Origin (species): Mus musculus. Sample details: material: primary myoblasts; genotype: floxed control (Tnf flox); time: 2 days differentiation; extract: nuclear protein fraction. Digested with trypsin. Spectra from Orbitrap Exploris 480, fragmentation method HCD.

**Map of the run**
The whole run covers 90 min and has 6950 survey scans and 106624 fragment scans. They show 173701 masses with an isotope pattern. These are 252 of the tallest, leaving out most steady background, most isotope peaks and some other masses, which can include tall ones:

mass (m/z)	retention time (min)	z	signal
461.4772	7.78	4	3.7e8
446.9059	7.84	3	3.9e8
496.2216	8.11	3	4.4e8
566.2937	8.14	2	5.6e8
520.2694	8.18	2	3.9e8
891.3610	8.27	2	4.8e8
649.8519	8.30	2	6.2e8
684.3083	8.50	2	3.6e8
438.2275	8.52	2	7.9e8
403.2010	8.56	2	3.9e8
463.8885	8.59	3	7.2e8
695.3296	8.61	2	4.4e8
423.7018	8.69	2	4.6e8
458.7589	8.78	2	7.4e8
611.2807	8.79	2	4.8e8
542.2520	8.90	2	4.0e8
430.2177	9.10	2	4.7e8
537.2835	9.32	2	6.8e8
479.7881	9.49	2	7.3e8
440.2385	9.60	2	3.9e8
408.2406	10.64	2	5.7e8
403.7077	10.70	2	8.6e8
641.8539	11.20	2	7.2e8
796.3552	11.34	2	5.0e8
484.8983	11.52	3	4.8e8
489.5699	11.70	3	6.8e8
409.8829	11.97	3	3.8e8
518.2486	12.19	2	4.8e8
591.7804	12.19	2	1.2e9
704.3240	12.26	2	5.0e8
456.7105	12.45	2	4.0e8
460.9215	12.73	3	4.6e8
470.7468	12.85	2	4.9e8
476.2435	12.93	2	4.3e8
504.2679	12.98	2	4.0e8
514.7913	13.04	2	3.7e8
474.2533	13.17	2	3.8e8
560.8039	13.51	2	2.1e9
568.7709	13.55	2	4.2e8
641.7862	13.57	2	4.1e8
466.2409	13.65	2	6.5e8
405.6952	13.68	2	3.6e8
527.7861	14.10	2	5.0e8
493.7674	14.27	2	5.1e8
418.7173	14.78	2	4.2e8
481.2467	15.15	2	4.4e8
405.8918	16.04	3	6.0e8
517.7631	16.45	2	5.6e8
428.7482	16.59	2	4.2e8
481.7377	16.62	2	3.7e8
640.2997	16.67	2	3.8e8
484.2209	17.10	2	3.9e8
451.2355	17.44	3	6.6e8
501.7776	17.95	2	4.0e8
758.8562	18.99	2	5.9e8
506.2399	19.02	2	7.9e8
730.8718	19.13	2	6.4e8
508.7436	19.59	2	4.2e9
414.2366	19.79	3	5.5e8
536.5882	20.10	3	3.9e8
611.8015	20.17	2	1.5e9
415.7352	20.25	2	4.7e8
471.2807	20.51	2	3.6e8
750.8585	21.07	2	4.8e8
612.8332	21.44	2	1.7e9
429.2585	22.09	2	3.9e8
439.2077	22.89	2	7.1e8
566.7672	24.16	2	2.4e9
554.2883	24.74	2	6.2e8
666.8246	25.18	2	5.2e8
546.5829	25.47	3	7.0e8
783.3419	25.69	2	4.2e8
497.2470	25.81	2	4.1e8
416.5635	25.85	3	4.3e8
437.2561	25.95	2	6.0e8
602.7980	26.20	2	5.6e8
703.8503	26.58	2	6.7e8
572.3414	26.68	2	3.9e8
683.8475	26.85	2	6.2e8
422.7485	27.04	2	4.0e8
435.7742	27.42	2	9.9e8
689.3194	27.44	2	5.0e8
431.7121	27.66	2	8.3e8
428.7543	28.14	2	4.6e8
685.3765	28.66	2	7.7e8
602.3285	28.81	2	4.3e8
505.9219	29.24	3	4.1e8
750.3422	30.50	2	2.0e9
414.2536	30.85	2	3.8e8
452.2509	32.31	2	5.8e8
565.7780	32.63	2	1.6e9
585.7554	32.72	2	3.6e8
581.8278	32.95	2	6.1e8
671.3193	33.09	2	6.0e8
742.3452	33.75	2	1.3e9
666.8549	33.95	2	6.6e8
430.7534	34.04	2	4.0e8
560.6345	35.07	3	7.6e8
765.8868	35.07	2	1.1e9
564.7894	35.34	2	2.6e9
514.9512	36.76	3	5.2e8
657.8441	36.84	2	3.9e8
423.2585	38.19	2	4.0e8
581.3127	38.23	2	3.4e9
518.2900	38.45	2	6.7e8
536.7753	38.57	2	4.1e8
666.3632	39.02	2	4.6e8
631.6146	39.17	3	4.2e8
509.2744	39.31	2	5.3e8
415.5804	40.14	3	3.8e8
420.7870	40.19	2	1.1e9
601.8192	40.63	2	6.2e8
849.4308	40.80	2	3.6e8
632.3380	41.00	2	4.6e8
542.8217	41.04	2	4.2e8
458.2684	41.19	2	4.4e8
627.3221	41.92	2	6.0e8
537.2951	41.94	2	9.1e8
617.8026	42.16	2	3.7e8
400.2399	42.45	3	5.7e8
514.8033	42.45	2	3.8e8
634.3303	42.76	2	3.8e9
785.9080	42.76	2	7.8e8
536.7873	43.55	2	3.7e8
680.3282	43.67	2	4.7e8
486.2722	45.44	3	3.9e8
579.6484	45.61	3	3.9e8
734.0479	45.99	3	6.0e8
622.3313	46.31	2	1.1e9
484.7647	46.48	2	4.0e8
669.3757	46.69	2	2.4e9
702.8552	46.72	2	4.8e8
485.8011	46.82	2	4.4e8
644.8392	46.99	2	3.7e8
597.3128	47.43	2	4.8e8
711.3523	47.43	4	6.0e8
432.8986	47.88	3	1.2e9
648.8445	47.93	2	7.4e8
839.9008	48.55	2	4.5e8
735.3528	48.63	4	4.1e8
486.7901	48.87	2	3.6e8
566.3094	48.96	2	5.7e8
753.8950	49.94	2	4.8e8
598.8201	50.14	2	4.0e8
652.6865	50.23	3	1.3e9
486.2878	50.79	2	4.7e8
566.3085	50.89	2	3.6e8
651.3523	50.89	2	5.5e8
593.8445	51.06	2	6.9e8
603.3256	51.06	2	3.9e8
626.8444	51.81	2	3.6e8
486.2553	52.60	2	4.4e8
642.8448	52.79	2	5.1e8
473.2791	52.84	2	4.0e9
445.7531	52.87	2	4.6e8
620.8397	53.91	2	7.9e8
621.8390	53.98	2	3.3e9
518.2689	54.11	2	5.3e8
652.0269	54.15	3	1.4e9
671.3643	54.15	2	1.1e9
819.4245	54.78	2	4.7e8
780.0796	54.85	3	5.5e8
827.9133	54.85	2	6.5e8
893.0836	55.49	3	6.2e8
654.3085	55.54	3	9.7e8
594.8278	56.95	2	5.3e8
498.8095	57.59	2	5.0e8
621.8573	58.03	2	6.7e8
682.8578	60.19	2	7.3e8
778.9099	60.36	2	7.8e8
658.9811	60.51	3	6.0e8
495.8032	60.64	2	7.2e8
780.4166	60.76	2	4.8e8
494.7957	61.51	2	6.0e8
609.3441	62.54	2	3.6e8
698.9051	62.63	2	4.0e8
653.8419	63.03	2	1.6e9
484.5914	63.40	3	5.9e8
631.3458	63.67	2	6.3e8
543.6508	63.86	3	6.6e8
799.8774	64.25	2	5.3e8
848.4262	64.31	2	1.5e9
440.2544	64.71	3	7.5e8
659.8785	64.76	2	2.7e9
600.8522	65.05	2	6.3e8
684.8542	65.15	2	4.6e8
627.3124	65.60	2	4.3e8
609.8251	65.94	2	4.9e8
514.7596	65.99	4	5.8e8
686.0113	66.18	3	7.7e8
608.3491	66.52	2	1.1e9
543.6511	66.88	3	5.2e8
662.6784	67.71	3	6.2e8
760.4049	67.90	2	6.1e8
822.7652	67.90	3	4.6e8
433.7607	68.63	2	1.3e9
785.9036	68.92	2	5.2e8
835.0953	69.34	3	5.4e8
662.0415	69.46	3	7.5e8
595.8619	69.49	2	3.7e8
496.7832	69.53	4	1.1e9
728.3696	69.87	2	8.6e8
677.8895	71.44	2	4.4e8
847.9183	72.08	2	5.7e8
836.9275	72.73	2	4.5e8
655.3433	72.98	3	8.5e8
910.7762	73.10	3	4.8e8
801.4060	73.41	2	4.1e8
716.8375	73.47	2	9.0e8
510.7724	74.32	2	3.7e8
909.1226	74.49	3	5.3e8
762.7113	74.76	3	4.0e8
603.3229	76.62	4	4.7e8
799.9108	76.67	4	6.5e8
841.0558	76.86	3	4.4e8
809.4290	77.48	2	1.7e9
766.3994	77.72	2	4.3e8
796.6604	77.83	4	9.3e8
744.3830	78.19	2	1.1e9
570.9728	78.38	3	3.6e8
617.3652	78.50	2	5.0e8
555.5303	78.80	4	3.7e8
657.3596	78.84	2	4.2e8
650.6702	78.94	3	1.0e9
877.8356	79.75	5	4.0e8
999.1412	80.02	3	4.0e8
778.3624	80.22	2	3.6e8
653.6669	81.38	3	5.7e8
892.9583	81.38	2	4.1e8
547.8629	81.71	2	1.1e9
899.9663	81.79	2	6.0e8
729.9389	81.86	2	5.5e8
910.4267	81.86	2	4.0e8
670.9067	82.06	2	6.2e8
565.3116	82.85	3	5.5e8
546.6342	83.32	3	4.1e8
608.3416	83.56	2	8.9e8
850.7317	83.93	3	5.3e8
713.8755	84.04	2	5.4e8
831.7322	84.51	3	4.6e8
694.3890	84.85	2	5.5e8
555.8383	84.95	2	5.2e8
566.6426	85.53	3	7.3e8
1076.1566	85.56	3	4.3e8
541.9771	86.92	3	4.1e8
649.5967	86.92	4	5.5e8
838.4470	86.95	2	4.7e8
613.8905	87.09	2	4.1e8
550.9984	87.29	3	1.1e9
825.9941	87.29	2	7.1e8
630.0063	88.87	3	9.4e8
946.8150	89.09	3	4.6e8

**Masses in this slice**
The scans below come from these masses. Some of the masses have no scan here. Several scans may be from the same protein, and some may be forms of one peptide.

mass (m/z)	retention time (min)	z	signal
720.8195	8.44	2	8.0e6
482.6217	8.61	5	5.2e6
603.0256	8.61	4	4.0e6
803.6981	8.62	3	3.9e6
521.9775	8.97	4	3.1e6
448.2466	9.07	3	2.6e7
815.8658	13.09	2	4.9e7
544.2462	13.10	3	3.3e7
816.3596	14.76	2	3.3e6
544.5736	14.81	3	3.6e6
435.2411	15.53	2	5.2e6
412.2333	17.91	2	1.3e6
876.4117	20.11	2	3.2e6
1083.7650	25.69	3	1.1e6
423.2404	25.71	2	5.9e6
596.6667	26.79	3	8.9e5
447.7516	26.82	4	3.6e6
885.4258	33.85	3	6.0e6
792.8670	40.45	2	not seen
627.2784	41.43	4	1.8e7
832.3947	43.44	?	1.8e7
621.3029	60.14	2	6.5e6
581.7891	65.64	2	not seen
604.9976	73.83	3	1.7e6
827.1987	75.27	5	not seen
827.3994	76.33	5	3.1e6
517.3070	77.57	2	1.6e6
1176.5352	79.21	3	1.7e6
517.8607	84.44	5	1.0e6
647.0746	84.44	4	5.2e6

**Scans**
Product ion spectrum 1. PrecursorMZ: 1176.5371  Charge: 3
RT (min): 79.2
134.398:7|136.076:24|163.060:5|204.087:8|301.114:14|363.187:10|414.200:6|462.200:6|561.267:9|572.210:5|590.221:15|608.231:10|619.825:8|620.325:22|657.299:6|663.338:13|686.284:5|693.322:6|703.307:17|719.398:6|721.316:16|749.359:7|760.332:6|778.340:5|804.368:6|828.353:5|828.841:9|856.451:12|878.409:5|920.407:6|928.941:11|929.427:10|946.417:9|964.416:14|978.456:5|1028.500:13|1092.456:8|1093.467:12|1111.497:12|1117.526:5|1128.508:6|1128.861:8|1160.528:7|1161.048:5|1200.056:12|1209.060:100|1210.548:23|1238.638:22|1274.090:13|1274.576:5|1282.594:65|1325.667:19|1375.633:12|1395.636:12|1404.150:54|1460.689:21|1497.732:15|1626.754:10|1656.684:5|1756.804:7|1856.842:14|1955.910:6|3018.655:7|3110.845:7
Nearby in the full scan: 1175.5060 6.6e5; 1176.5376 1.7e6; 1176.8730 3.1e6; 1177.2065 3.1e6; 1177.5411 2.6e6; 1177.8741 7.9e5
Putative IDs:
* GSYN[Deamidated]GQIGWFPSNYVTEEGDSPLGDHVGSLSEK	0.98
Protein: SH2/SH3 adapter protein Nck1 (Nck1, Q99M51)
Assigned peaks:
immonium Y	136.076
internal N[Deamidated]GQ	301.114
y3	363.187
internal N[Deamidated]GQI	414.200
internal PSNY	462.200
internal PSNYV	561.267
b6-18	590.221
b6	608.231
y12^2	619.825
y6	620.325
y13^2	663.338
a7	693.322
b7-18	703.307
y7	719.398
b7	721.316
y15^2	749.359
b8-18	760.332
b8	778.340
y8	856.451
y17^2	878.409
y18-17^2	920.407
y18^2	928.941
b9-18	946.417
b9	964.416
y19^2	978.456
y10	1028.500
b10-18	1093.467
b10	1111.497
y22^2	1160.528
y23-18^2	1200.056
y23^2	1209.060
y12	1238.638
y24-17^2	1274.090
y24^2	1282.594
y13	1325.667
y25^2	1375.633
y26-17^2	1395.636
y26^2	1404.150
y27^2	1460.689
y15	1497.732
y16	1626.754
y18	1856.842
y19	1955.910

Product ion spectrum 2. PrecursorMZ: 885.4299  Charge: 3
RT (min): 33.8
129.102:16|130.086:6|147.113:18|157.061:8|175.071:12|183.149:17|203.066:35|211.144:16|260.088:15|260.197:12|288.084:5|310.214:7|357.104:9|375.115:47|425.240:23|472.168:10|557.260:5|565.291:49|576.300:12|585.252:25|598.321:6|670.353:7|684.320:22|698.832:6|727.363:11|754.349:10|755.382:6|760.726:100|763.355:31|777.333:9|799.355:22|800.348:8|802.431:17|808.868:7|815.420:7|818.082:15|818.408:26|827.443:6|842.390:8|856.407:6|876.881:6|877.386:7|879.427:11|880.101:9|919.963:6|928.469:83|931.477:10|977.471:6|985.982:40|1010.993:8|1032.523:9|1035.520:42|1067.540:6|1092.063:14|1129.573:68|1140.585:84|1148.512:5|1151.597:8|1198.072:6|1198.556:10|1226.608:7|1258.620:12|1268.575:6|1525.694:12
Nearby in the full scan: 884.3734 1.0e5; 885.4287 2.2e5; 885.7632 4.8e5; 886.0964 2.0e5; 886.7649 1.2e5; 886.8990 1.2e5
Putative IDs:
* SDGDPIVDPEKDKEPTEGQEEVLK	0.99
Protein: SWI/SNF complex subunit SMARCC2 (Smarcc2, Q6PDG5)
Assigned peaks:
y1-18	129.102
y1-17	130.086
y1	147.113
a2	175.071
internal PI-28	183.149
b2	203.066
internal PI	211.144
b3	260.088
y2	260.197
internal DGD	288.084
internal PIV	310.214
b4-18	357.104
b4	375.115
internal DPIV	425.240
b5	472.168
a6	557.260
y10^2	565.291
b6	585.252
internal PEKDK	598.321
b7	684.320
b13^2	698.832
internal PEKDKE	727.363
b14-18^2	754.349
b14^2	763.355
b8	799.355
y7	802.431
y14^2	815.420
precursor-18^3	879.427
y16-17^2	919.963
y16^2	928.469
y8	931.477
y17-17^2	977.471
y17^2	985.982
y9	1032.523
y18^2	1035.520
y19^2	1092.063
y10	1129.573
y20^2	1140.585
b21^2	1148.512
y22^2	1226.608
y11	1258.620
b12	1268.575
b14	1525.694

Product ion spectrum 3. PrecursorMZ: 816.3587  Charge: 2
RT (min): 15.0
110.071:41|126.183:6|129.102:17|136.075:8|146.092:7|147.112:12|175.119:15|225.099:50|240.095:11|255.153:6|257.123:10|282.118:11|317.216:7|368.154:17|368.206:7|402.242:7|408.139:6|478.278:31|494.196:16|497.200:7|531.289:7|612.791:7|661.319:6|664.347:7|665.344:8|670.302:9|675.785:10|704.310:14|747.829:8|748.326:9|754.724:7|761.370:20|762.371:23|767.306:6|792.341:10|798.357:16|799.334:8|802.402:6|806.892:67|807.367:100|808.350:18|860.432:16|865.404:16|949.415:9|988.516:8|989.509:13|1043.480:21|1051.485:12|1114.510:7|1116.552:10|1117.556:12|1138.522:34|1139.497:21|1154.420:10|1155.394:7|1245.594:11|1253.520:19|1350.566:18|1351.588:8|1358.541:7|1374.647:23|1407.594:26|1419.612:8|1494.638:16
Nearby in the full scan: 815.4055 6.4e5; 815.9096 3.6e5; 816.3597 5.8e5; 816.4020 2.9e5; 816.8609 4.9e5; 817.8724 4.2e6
Putative IDs:
* HSGPN[Deamidated]SADSANDGFVR	0.98
Protein: Heterogeneous nuclear ribonucleoprotein F (Hnrnpf, Q9Z2X1)
Assigned peaks:
immonium H	110.071
y1	175.119
b2	225.099
b3	282.118
y4	478.278
b5	494.196
y14^2	704.310
y15^2	747.829
y15^2 iso1	748.326
y7-17	761.370
b8	767.306
y8	865.404
y10	1051.485
y11	1138.522
b12	1154.420
y12	1253.520
y13	1350.566
b14	1358.541
y14	1407.594
y15	1494.638

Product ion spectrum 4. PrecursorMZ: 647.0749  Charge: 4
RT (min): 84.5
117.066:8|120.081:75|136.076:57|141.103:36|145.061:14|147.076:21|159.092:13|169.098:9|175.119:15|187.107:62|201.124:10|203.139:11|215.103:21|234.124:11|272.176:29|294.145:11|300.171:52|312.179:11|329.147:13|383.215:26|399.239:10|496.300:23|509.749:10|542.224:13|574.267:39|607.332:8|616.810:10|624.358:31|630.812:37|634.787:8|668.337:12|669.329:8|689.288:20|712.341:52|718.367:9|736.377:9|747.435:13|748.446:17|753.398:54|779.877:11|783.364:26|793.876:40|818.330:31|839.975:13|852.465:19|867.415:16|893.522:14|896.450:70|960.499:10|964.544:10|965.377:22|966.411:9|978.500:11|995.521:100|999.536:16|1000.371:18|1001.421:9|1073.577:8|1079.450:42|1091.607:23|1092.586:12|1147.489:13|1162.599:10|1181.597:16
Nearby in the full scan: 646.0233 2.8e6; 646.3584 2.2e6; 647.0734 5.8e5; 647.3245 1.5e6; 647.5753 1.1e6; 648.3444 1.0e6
Putative IDs:
* SGSVLHHWNEIYYFVEQLAHR	0.99
Protein: Anthrax toxin receptor 1 (Antxr1, Q9CZ52)
Assigned peaks:
a2	117.066
immonium F	120.081
immonium Y	136.076
b2	145.061
immonium W	159.092
internal SV-18	169.098
y1	175.119
internal SV	187.107
y2	312.179
y3	383.215
y4	496.300
b9^2	509.749
b10^2	574.267
y5-17	607.332
y5	624.358
b11^2	630.812
b12^2	712.341
b7	718.367
y6-17	736.377
y6	753.398
b13^2	793.876
y7	852.465
b14^2	867.415
y8	999.536
y9	1162.599

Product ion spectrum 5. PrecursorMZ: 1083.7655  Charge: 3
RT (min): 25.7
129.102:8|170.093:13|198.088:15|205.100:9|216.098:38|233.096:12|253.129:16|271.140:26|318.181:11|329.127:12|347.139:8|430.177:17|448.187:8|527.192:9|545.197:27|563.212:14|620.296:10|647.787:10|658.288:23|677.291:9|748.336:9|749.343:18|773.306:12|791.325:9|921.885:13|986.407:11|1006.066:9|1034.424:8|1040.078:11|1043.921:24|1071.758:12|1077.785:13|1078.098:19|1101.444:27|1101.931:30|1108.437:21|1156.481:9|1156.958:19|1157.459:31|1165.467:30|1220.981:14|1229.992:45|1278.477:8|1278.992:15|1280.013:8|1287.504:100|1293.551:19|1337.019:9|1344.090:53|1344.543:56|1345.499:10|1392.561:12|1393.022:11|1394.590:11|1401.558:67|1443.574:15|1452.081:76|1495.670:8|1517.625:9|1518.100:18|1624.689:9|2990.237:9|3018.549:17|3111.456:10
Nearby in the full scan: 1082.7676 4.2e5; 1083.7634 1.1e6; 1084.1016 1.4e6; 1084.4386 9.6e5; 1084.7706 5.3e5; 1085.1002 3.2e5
Putative IDs:
* GGTMTDLDEQDDESMETTGKDEDENSTGNK	0.99
Protein: SWI/SNF complex subunit SMARCC2 (Smarcc2, Q6PDG5)
Assigned peaks:
y1-18	129.102
b3-18	198.088
internal TM-28	205.100
b3	216.098
internal TM	233.096
y3	318.181
b4-18	329.127
b4	347.139
b5-18	430.177
b5	448.187
b6-18	545.197
b6	563.212
y6	620.296
b7-18	658.288
y14^2	748.336
y7	749.343
b8-18	773.306
b8	791.325
y17^2	921.885
y18^2	986.407
y19^2	1043.921
precursor-17^3	1078.098
y20^2	1101.444
y10	1108.437
y21-18^2	1156.481
y21-17^2	1156.958
y21-17^2 iso1	1157.459
y21^2	1165.467
y22-18^2	1220.981
y22^2	1229.992
b12	1278.477
y23-17^2	1278.992
y23^2	1287.504
y12	1293.551
y25-18^2	1392.561
y25-17^2	1393.022
y13	1394.590
y25^2	1401.558
y26-17^2	1443.574
y26^2	1452.081
y14	1495.670
y27^2	1517.625
y15	1624.689

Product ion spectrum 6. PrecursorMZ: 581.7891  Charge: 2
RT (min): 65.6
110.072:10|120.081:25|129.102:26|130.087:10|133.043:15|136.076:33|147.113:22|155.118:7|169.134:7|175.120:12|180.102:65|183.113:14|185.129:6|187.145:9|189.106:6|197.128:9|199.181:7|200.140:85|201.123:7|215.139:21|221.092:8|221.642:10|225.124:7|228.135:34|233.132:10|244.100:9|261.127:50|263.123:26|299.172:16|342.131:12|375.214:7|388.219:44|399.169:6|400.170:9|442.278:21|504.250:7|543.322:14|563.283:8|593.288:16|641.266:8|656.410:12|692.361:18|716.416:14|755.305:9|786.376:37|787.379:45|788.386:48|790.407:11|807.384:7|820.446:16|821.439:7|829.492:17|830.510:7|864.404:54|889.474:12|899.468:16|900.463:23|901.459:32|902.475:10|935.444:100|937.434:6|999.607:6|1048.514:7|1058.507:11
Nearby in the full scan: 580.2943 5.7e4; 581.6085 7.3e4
Putative IDs:
* NLAGDVCAIMR	0.99
Protein: SWI/SNF complex subunit SMARCC2 (Smarcc2, Q6PDG5)
Assigned peaks:
y1	175.120
a2	200.140
b2	228.135
b3	299.172
y5	593.288
y6	692.361
y7	807.384
y8	864.404
y9	935.444
y10	1048.514

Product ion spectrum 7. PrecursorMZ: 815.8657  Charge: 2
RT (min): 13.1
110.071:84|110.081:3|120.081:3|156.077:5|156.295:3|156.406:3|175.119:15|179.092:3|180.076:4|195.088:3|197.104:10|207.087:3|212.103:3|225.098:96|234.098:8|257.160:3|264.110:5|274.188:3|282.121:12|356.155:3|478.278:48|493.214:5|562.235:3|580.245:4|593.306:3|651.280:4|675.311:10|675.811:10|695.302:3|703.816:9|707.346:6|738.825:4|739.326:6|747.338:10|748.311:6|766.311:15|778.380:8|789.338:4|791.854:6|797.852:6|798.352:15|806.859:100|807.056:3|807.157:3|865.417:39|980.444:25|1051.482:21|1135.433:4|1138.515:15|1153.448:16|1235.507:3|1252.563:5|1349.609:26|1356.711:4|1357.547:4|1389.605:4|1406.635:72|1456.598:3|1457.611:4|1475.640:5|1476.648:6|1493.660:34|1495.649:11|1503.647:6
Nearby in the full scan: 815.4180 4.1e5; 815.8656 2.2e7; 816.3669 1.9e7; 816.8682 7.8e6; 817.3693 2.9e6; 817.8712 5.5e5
Compared with scan 3, this peptide measures about 0.99 Da lighter. The peaks in common include that scan's b2, b3, y1, y4, y8, y10 and y11. Moved by the same mass: that scan's b5 to 493.214, b8 to 766.311, b12 to 1153.448, b14 to 1357.547, y13 to 1349.609.
Putative IDs:
* HSGPNSADSANDGFVR	0.99
Protein: Heterogeneous nuclear ribonucleoprotein F (Hnrnpf, Q9Z2X1)
Assigned peaks:
immonium H	110.071
immonium F	120.081
y1	175.119
a2	197.104
b2-18	207.087
internal PN	212.103
b2	225.098
y2-17	257.160
b3-18	264.110
y2	274.188
b3	282.121
internal SGPN	356.155
y4	478.278
b5	493.214
b6-18	562.235
b6	580.245
y5	593.306
b7	651.280
y13^2	675.311
y13^2 iso1	675.811
y14-17^2	695.302
y14^2	703.816
y6	707.346
y15-17^2	738.825
y15-17^2 iso1	739.326
y15^2	747.338
b8-18	748.311
b8	766.311
y7	778.380
precursor-18^2	806.859
y8	865.417
y9	980.444
y10	1051.482
b12-18	1135.433
y11	1138.515
b12	1153.448
y12	1252.563
y13	1349.609
b14	1357.547
y14-17	1389.605
y14	1406.635
b15	1456.598
b15 iso1	1457.611
y15-18	1475.640
y15-17	1476.648
y15	1493.660

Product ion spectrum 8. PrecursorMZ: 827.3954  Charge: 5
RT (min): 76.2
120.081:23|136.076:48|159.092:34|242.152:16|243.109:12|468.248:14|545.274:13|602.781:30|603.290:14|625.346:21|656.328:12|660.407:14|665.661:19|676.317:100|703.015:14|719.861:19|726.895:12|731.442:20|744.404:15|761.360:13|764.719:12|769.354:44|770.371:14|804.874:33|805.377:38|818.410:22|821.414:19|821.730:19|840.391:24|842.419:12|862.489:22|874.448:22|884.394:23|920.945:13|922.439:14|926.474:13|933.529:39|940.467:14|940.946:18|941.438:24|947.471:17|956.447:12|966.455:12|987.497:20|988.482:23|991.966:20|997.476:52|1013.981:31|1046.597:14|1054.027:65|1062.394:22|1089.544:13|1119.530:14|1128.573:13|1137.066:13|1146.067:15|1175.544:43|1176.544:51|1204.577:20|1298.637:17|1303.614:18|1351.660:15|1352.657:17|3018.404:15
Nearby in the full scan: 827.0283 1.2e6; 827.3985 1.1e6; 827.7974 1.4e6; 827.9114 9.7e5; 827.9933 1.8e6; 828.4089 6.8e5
Putative IDs:
* NPDLHEDNVTEQTHHIIIPSYAAWFDYN[Deamidated]SVHAIER	0.85
* something unlisted	0.15
Protein: SWI/SNF complex subunit SMARCC2 (Smarcc2, Q6PDG5)
Assigned peaks:
immonium F	120.081
immonium Y	136.076
immonium W	159.092
y9^2	545.274
y10^2	602.781
y5	625.346
y11^2	676.317
b18^3	703.015
y12^2	769.354
y13^2	804.874
y13^2 iso1	805.377
y14^2	840.391
b22^3	842.419
b15^2	884.394
y8	926.474
b16^2	940.946
y16-18^2	956.447
b17-18^2	988.482
b17^2	997.476
y17^2	1013.981
b18^2	1054.027
y9	1089.544
b20-18^2	1137.066
b20^2	1146.067
y10	1204.577
b23^2	1298.637
y11	1351.660
y11 iso1	1352.657

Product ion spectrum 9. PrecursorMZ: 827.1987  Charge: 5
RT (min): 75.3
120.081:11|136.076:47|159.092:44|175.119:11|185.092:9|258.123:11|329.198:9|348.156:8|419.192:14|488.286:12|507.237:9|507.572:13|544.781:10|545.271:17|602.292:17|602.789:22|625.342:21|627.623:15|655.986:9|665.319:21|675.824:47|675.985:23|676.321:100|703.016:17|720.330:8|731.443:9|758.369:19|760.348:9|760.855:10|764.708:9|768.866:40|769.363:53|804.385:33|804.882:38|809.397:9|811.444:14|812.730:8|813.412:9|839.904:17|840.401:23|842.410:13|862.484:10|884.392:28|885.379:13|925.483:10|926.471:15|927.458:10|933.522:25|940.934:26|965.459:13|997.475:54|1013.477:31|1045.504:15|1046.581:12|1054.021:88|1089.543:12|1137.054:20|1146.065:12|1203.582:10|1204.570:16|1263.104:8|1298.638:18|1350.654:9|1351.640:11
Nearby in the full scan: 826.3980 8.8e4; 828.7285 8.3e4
Compared with scan 8, this peptide measures about 0.98 Da lighter. Shared peaks include that scan's b16^2, b17^2, b18^2, b18^3, b20^2, b22^3, b23^2 and y5. Shifted by that mass, divided by the ion's charge: that scan's y8 to 925.483, y9^2 to 544.781, y10 to 1203.582, y10^2 to 602.292, y11 to 1350.654.
Putative IDs:
* NPDLHEDNVTEQTHHIIIPSYAAWFDYNSVHAIER	0.90
Protein: SWI/SNF complex subunit SMARCC2 (Smarcc2, Q6PDG5)
Assigned peaks:
immonium F	120.081
immonium Y	136.076
immonium W	159.092
y1	175.119
internal PS	185.092
internal AW	258.123
internal PSY	348.156
internal PSYA	419.192
y4	488.286
y9^2	544.781
y10^2	602.292
y10^2 iso1	602.789
y5	625.342
b16^3	627.623
b17^3	665.319
y11^2	675.824
y17^3	675.985
b18^3	703.016
y12-17^2	760.348
y12-17^2 iso1	760.855
y12^2	768.866
y12^2 iso1	769.363
y13^2	804.385
y13^2 iso1	804.882
y7	811.444
y14^2	839.904
y14^2 iso1	840.401
b22^3	842.410
b15^2	884.392
y8	925.483
b16^2	940.934
b17^2	997.475
y17^2	1013.477
b18-17^2	1045.504
b18^2	1054.021
b20-18^2	1137.054
b20^2	1146.065
y10	1203.582
b22^2	1263.104
b23^2	1298.638
y11	1350.654

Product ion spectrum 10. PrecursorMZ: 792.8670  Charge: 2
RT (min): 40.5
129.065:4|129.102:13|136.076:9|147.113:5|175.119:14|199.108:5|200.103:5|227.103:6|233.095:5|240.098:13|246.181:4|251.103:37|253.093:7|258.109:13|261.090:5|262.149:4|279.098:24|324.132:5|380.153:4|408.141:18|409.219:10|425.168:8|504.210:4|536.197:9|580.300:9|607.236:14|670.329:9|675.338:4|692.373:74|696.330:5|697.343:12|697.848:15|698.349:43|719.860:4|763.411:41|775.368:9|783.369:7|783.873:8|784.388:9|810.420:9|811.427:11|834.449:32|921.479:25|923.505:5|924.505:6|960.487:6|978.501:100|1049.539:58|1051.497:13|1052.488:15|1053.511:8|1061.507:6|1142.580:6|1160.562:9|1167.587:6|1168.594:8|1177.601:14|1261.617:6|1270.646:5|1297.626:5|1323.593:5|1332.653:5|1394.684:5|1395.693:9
Putative IDs:
* DYEQAGSAAPSVFSR	0.99
Protein: Musculoskeletal embryonic nuclear protein 1 (Mustn1, Q99JI1)
Assigned peaks:
internal AG	129.065
immonium Y	136.076
y1	175.119
internal QA	200.103
internal EQ-18	240.098
a2	251.103
internal EQ	258.109
b2-18	261.090
y2	262.149
b2	279.098
b3	408.141
y3	409.219
b4	536.197
y12-18^2	580.300
b5	607.236
y6	692.373
y7	763.411
y8	834.449
y9	921.479
y10-18	960.487
y10	978.501
y11	1049.539
y12-17	1160.562
y12	1177.601
b13	1323.593

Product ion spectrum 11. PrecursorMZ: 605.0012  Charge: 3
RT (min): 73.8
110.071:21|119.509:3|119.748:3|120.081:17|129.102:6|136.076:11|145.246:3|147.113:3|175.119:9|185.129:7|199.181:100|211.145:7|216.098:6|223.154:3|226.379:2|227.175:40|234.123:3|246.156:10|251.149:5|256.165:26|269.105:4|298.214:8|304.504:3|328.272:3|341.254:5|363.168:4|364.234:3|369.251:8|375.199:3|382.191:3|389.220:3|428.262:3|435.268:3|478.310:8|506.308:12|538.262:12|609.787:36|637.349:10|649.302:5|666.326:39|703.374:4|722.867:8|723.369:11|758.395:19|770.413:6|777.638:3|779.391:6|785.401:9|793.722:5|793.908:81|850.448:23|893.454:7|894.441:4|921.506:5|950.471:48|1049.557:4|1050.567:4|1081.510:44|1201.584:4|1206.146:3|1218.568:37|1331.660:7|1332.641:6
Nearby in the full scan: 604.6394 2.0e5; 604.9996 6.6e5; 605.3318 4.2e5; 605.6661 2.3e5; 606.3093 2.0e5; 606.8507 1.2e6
Putative IDs:
* LLAAILHMGNLQYEAR	0.99
Protein: Unconventional myosin-VIIa (Myo7a, P97479)
Assigned peaks:
immonium H	110.071
immonium Y	136.076
y1	175.119
internal LA	185.129
a2	199.181
internal LH-28	223.154
b2	227.175
y2	246.156
internal LH	251.149
internal LAA	256.165
internal HM	269.105
b3	298.214
a4	341.254
internal ILH	364.234
b4	369.251
y3	375.199
internal LHM	382.191
internal AILH	435.268
y4	538.262
y10^2	609.787
y5-17	649.302
y5	666.326
y12^2	722.867
y12^2 iso1	723.369
y13^2	758.395
y14-17^2	785.401
y14^2	793.908
y15^2	850.448
y7	893.454
y8	950.471
y9	1081.510
y10	1218.568
y11	1331.660

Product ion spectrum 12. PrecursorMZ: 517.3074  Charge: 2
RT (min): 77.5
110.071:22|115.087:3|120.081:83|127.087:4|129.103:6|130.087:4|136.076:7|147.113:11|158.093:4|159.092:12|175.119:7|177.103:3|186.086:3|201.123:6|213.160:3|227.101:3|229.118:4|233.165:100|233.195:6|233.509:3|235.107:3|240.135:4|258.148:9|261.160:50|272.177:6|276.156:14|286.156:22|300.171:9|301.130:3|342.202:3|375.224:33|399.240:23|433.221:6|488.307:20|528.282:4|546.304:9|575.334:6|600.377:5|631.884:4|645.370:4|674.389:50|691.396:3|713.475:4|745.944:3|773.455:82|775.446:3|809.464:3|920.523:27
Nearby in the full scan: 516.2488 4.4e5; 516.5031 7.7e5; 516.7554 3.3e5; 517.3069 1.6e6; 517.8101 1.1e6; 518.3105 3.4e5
Putative IDs:
* LFVWIVEK	0.99
Protein: Unconventional myosin-VIIa (Myo7a, P97479)
Assigned peaks:
immonium F	120.081
y1-18	129.103
y1-17	130.087
y1	147.113
immonium W	159.092
internal VE-28	201.123
internal IV	213.160
internal VE	229.118
a2	233.165
y2-18	258.148
b2	261.160
internal WI-28	272.177
y2	276.156
internal VW	286.156
internal WI	300.171
internal IVE	342.202
y3	375.224
internal VWI	399.240
internal FVW	433.221
y4	488.307
internal WIVE	528.282
b4	546.304
y5	674.389
y6	773.455
y7	920.523

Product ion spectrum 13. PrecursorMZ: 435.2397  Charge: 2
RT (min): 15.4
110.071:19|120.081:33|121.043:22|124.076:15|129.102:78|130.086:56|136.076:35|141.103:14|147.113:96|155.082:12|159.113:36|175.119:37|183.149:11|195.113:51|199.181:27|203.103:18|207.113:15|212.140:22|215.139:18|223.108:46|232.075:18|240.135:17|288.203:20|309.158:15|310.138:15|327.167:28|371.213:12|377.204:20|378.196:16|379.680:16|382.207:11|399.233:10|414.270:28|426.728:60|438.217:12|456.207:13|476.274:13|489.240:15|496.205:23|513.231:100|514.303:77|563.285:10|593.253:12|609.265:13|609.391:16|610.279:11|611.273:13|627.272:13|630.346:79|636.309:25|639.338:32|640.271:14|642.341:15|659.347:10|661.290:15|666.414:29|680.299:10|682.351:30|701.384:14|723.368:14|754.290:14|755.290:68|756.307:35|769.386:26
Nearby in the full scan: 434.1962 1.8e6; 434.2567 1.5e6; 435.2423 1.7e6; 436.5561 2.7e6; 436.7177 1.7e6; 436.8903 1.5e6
Putative IDs:
* AGTPEGPIK	0.95
Protein: Musculoskeletal embryonic nuclear protein 1 (Mustn1, Q99JI1)
Assigned peaks:
y1-18	129.102
y1-17	130.086
y1	147.113
b4-18	309.158
b4	327.167
y7^2	371.213
y4	414.270
precursor-17^2	426.728
b5	456.207
b6	513.231
b7	610.279
b8	723.368

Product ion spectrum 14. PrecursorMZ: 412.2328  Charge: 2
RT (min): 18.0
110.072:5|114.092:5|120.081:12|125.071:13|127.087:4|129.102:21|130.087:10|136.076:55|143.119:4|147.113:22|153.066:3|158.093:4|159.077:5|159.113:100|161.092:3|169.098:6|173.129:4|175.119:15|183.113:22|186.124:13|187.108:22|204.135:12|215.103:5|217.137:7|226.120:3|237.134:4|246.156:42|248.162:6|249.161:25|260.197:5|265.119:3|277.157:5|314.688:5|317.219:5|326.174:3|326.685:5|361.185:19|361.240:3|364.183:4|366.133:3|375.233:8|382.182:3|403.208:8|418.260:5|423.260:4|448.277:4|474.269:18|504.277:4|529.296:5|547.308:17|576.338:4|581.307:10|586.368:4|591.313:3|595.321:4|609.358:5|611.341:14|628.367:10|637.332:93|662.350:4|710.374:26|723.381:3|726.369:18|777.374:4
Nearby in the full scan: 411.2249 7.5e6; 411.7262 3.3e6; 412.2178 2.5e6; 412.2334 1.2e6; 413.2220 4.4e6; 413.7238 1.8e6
Putative IDs:
* IYETLGK	0.99
Protein: Unconventional myosin-VIIa (Myo7a, P97479)
Assigned peaks:
y1-18	129.102
y1-17	130.087
immonium Y	136.076
y1	147.113
y2-18	186.124
y2-17	187.108
y2	204.135
a2	249.161
b2	277.157
y3	317.219
y5-18	529.296
y5	547.308
y6	710.374
Likely co-fragmented peptide: VDKLDASESLR/3 at m/z 411.56, with y1 175.119, b2 215.103, y3 375.233, y4 504.277, y5 591.313, y6 662.350, y7 777.374

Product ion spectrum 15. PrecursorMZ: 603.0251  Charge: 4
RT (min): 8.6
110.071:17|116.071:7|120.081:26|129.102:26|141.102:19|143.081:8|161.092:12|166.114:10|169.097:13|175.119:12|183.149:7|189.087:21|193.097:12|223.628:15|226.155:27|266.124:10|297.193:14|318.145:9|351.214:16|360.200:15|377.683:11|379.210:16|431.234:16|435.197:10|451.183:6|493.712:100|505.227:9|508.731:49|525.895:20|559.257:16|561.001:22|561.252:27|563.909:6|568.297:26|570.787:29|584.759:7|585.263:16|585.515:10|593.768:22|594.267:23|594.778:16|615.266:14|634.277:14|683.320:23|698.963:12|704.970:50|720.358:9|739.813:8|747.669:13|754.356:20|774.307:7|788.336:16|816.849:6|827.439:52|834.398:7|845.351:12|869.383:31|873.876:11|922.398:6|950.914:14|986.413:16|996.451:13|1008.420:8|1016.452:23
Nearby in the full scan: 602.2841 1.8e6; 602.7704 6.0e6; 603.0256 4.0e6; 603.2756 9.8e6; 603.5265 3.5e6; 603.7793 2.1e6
Putative IDs:
* APKPDGPGGGPGGSHMGGNYGDDRR	0.99
Protein: RNA-binding protein FUS (Fus, P56959)
Assigned peaks:
immonium H	110.071
a2	141.102
y2^2	166.114
b2	169.097
y1	175.119
y3^2	223.628
b3	297.193
y8^3	318.145
y9^2	505.227
y15^3	525.895
y23^4	561.001
y23^4 iso1	561.252
y17^3	563.909
y24^4	585.263
y24^4 iso1	585.515
y19^3	615.266
y20^3	634.277
y22^3	704.970
b8	720.358
y14^2	739.813
y23^3	747.669
y15^2	788.336
y16^2	816.849
b10	834.398
y17^2	845.351
y18^2	873.876
y19^2	922.398
y20^2	950.914
y21^2	1008.420

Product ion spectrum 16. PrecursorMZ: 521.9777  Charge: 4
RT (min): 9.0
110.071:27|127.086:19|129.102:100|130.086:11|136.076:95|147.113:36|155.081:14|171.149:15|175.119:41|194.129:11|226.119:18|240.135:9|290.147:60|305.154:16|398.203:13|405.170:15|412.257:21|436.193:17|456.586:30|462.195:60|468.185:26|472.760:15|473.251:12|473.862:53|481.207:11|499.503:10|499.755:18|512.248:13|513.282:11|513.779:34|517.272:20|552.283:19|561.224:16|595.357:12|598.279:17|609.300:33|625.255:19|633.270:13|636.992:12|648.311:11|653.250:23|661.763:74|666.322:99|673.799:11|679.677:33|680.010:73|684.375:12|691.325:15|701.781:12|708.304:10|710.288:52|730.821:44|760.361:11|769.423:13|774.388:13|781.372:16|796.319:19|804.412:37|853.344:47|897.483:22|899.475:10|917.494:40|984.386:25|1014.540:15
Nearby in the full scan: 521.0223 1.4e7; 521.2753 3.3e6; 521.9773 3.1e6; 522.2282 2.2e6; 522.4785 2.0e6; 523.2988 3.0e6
Putative IDs:
* KPDGPGGGPGGSHMGGNYGDDR	0.99
Protein: RNA-binding protein FUS (Fus, P56959)
Assigned peaks:
immonium H	110.071
internal GP-28	127.086
immonium Y	136.076
internal GP	155.081
y1	175.119
y2	290.147
b7^2	305.154
b4	398.203
y3	405.170
internal PGGSH	436.193
y4	462.195
y14^3	473.862
internal PDGPGG	481.207
b6	552.283
y10^2	561.224
b7	609.300
y5	625.255
b8-18	648.311
y13-17^2	653.250
y13^2	661.763
b8	666.322
b16^2	673.799
y14-17^2	701.781
y14^2	710.288
b17^2	730.821
y7	796.319
y8	853.344
y9	984.386

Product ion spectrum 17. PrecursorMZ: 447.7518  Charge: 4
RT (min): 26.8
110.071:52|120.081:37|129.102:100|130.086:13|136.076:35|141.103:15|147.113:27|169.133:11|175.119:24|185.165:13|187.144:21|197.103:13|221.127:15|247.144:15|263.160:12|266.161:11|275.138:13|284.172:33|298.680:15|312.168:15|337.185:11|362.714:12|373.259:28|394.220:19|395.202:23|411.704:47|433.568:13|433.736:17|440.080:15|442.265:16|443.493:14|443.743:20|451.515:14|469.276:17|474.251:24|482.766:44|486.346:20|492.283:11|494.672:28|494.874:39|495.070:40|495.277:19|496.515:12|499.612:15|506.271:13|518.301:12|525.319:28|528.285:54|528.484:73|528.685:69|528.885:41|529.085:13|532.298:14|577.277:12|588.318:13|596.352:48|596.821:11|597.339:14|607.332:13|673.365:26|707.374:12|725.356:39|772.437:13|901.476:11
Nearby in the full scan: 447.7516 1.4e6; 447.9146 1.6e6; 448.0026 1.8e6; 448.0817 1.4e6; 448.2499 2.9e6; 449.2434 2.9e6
Putative IDs:
* KYPPHLVEVEAIQHK	0.99
Protein: Unconventional myosin-VIIa (Myo7a, P97479)
Assigned peaks:
immonium H	110.071
y1-18	129.102
y1-17	130.086
immonium Y	136.076
y1	147.113
y4^2	263.160
y2-18	266.161
b2-17	275.138
y2	284.172
y5^2	298.680
b5^2	312.168
y3-18	394.220
y3-17	395.202
precursor-17^4	443.493
precursor-17^4 iso1	443.743
b8-17^2	474.251
b8^2	482.766
y13^3	499.612
y4	525.319
b9^2	532.298
y5	596.352
b10^2	596.821
internal PPHLVE	673.365

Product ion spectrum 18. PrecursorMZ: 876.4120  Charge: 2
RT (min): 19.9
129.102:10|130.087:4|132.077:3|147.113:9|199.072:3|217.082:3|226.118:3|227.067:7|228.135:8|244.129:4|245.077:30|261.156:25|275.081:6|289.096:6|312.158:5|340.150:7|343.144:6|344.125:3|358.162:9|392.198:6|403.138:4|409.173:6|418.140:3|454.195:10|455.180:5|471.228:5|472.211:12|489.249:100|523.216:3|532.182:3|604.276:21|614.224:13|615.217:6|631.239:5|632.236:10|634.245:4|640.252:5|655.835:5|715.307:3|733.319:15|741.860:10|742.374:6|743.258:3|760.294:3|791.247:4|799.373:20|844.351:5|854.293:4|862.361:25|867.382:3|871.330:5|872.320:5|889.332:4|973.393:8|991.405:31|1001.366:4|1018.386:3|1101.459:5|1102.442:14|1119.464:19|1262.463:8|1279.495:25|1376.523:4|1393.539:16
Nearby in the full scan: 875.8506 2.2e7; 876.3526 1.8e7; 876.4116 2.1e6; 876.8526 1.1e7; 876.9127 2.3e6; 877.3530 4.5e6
Putative IDs: unassigned
Seems to contain ions of: EDLNC[Carbamidomethyl]QEEEDPMNK/2 at m/z 875.85, with y1 147.113, b2 245.077, y2 261.156, b3 358.162, y3 392.198, y4 489.249, y5 604.276, b5 632.236, y6 733.319, b6 760.294, y7 862.361, b7 889.332, y8 991.405, y9 1119.464, y10 1279.495, y11 1393.539

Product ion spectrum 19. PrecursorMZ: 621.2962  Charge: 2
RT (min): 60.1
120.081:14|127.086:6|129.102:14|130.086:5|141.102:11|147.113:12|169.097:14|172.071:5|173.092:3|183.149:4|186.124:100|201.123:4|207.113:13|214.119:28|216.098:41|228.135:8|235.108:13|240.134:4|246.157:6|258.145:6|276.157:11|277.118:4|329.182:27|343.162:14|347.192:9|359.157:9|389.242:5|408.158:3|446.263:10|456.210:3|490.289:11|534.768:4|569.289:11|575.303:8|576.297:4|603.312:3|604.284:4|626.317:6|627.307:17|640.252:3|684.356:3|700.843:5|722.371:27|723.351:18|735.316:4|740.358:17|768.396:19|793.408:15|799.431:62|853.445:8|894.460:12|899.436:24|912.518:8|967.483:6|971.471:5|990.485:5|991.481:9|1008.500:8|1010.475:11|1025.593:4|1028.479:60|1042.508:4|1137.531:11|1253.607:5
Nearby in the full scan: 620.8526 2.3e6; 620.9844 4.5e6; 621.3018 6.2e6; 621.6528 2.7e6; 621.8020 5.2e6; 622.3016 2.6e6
Putative IDs:
* NVEMFMTIEK	0.90
Protein: SWI/SNF complex subunit SMARCC2 (Smarcc2, Q6PDG5)
Assigned peaks:
immonium F	120.081
y1-18	129.102
y1-17	130.086
y1	147.113
a2	186.124
b2	214.119
y2-18	258.145
y2	276.157
b3	343.162
y3	389.242
internal EMF	408.158
y4	490.289
y5-18	603.312
y6	768.396
y7	899.436
y8-18	1010.475
y8	1028.479
Likely co-fragmented peptide: KDDPIGNLNTAFEVAEK/3 at m/z 620.98, with y3 347.192, b3 359.157, y4 446.263, b4 456.210, y5 575.303, b6 626.317, y6 722.371, b7 740.358, y7 793.408, b8 853.445, y8 894.460, b9 967.483, y9 1008.500

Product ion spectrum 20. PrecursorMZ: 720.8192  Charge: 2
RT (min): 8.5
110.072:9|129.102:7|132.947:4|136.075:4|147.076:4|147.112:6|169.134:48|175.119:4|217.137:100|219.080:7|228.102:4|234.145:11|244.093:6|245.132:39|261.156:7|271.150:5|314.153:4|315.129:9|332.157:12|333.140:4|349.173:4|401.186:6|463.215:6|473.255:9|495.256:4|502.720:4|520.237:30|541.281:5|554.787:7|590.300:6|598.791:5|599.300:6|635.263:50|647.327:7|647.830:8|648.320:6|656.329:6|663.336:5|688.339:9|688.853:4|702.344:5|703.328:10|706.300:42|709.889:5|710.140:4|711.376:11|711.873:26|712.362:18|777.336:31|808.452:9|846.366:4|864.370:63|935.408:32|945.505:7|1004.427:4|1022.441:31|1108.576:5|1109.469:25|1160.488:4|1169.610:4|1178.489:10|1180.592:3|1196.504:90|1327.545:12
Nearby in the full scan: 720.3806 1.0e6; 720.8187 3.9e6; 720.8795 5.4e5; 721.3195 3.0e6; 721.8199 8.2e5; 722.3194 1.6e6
Putative IDs:
* LMENLSFDDDNK	0.90
Protein: EF-hand calcium binding domain 3 (Efcab3, A0A1D5RLM8)
Assigned peaks:
y1-18	129.102
y1	147.112
a2	217.137
b2	245.132
y2	261.156
internal LSFD	463.215
b6	688.339
y8-18	935.408
y10-18	1178.489
y10	1196.504
y11	1327.545

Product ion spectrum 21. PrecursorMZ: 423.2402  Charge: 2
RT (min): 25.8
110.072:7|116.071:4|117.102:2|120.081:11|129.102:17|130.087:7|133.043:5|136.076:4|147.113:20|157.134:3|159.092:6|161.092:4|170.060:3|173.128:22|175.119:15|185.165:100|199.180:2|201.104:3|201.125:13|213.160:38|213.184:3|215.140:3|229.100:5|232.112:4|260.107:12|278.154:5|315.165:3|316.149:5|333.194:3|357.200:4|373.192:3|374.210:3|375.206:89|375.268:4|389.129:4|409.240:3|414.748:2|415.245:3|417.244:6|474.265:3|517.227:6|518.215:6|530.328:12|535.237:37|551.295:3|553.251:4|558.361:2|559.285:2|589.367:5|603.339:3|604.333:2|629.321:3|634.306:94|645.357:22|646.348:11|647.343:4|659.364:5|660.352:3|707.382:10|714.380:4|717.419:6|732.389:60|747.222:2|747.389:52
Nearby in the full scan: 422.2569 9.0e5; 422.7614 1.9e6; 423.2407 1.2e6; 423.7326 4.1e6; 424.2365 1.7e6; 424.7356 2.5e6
Putative IDs:
* ISDLIER	0.75
* something unlisted	0.25
Protein: FK506-binding protein 15 (Fkbp15, Q6P9Q6), if the peptide is right
Assigned peaks:
a2	173.128
y1	175.119
b2	201.125
b3	316.149
y3	417.244
y4	530.328
y5	645.357
y6-18	714.380
y6	732.389

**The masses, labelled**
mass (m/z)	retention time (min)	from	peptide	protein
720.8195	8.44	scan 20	LMENLSFDDDNK	Efcab3
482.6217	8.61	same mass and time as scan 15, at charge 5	APKPDGPGGGPGGSHMGGNYGDDRR	Fus
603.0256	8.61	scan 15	APKPDGPGGGPGGSHMGGNYGDDRR	Fus
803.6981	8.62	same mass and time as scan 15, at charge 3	APKPDGPGGGPGGSHMGGNYGDDRR	Fus
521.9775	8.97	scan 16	KPDGPGGGPGGSHMGGNYGDDR	Fus
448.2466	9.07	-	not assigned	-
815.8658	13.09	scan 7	HSGPNSADSANDGFVR	Hnrnpf
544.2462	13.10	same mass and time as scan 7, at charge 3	HSGPNSADSANDGFVR	Hnrnpf
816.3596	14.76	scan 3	HSGPN[Deamidated]SADSANDGFVR	Hnrnpf
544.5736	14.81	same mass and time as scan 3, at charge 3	HSGPN[Deamidated]SADSANDGFVR	Hnrnpf
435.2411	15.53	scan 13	AGTPEGPIK	Mustn1
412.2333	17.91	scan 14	IYETLGK	Myo7a
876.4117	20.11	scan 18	not assigned	-
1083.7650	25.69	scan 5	GGTMTDLDEQDDESMETTGKDEDENSTGNK	Smarcc2
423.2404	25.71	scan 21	ISDLIER (uncertain)	Fkbp15, if the peptide is right
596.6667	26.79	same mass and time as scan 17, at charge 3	KYPPHLVEVEAIQHK	Myo7a
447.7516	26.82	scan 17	KYPPHLVEVEAIQHK	Myo7a
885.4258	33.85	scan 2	SDGDPIVDPEKDKEPTEGQEEVLK	Smarcc2
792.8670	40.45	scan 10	DYEQAGSAAPSVFSR	Mustn1
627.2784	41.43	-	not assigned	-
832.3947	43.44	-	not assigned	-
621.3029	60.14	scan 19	NVEMFMTIEK	Smarcc2
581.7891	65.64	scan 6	NLAGDVCAIMR	Smarcc2
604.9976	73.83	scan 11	LLAAILHMGNLQYEAR	Myo7a
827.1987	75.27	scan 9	NPDLHEDNVTEQTHHIIIPSYAAWFDYNSVHAIER	Smarcc2
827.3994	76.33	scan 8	NPDLHEDNVTEQTHHIIIPSYAAWFDYN[Deamidated]SVHAIER	Smarcc2
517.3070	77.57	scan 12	LFVWIVEK	Myo7a
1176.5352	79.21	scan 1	GSYN[Deamidated]GQIGWFPSNYVTEEGDSPLGDHVGSLSEK	Nck1
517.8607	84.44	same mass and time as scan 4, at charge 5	SGSVLHHWNEIYYFVEQLAHR	Antxr1
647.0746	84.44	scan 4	SGSVLHHWNEIYYFVEQLAHR	Antxr1

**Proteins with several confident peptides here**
- Scans 2, 5, 6, 8, 9 and 19: 5 peptides of SWI/SNF complex subunit SMARCC2 (Smarcc2, Q6PDG5). These scans cover residues 120-129, 374-403, 409-443, 489-499 and 813-836 of its 1213 residues.
- Scans 10 and 13: 2 peptides of Musculoskeletal embryonic nuclear protein 1 (Mustn1, Q99JI1). These scans cover residues 4-12 and 46-60 of its 82 residues.
- Scans 11, 12, 14 and 17: 4 peptides of Unconventional myosin-VIIa (Myo7a, P97479). These scans cover residues 321-336, 406-413, 1074-1080 and 1884-1898 of its 2215 residues.
- Scans 15 and 16: 2 peptides of RNA-binding protein FUS (Fus, P56959). These scans cover residues 442-466 of its 518 residues.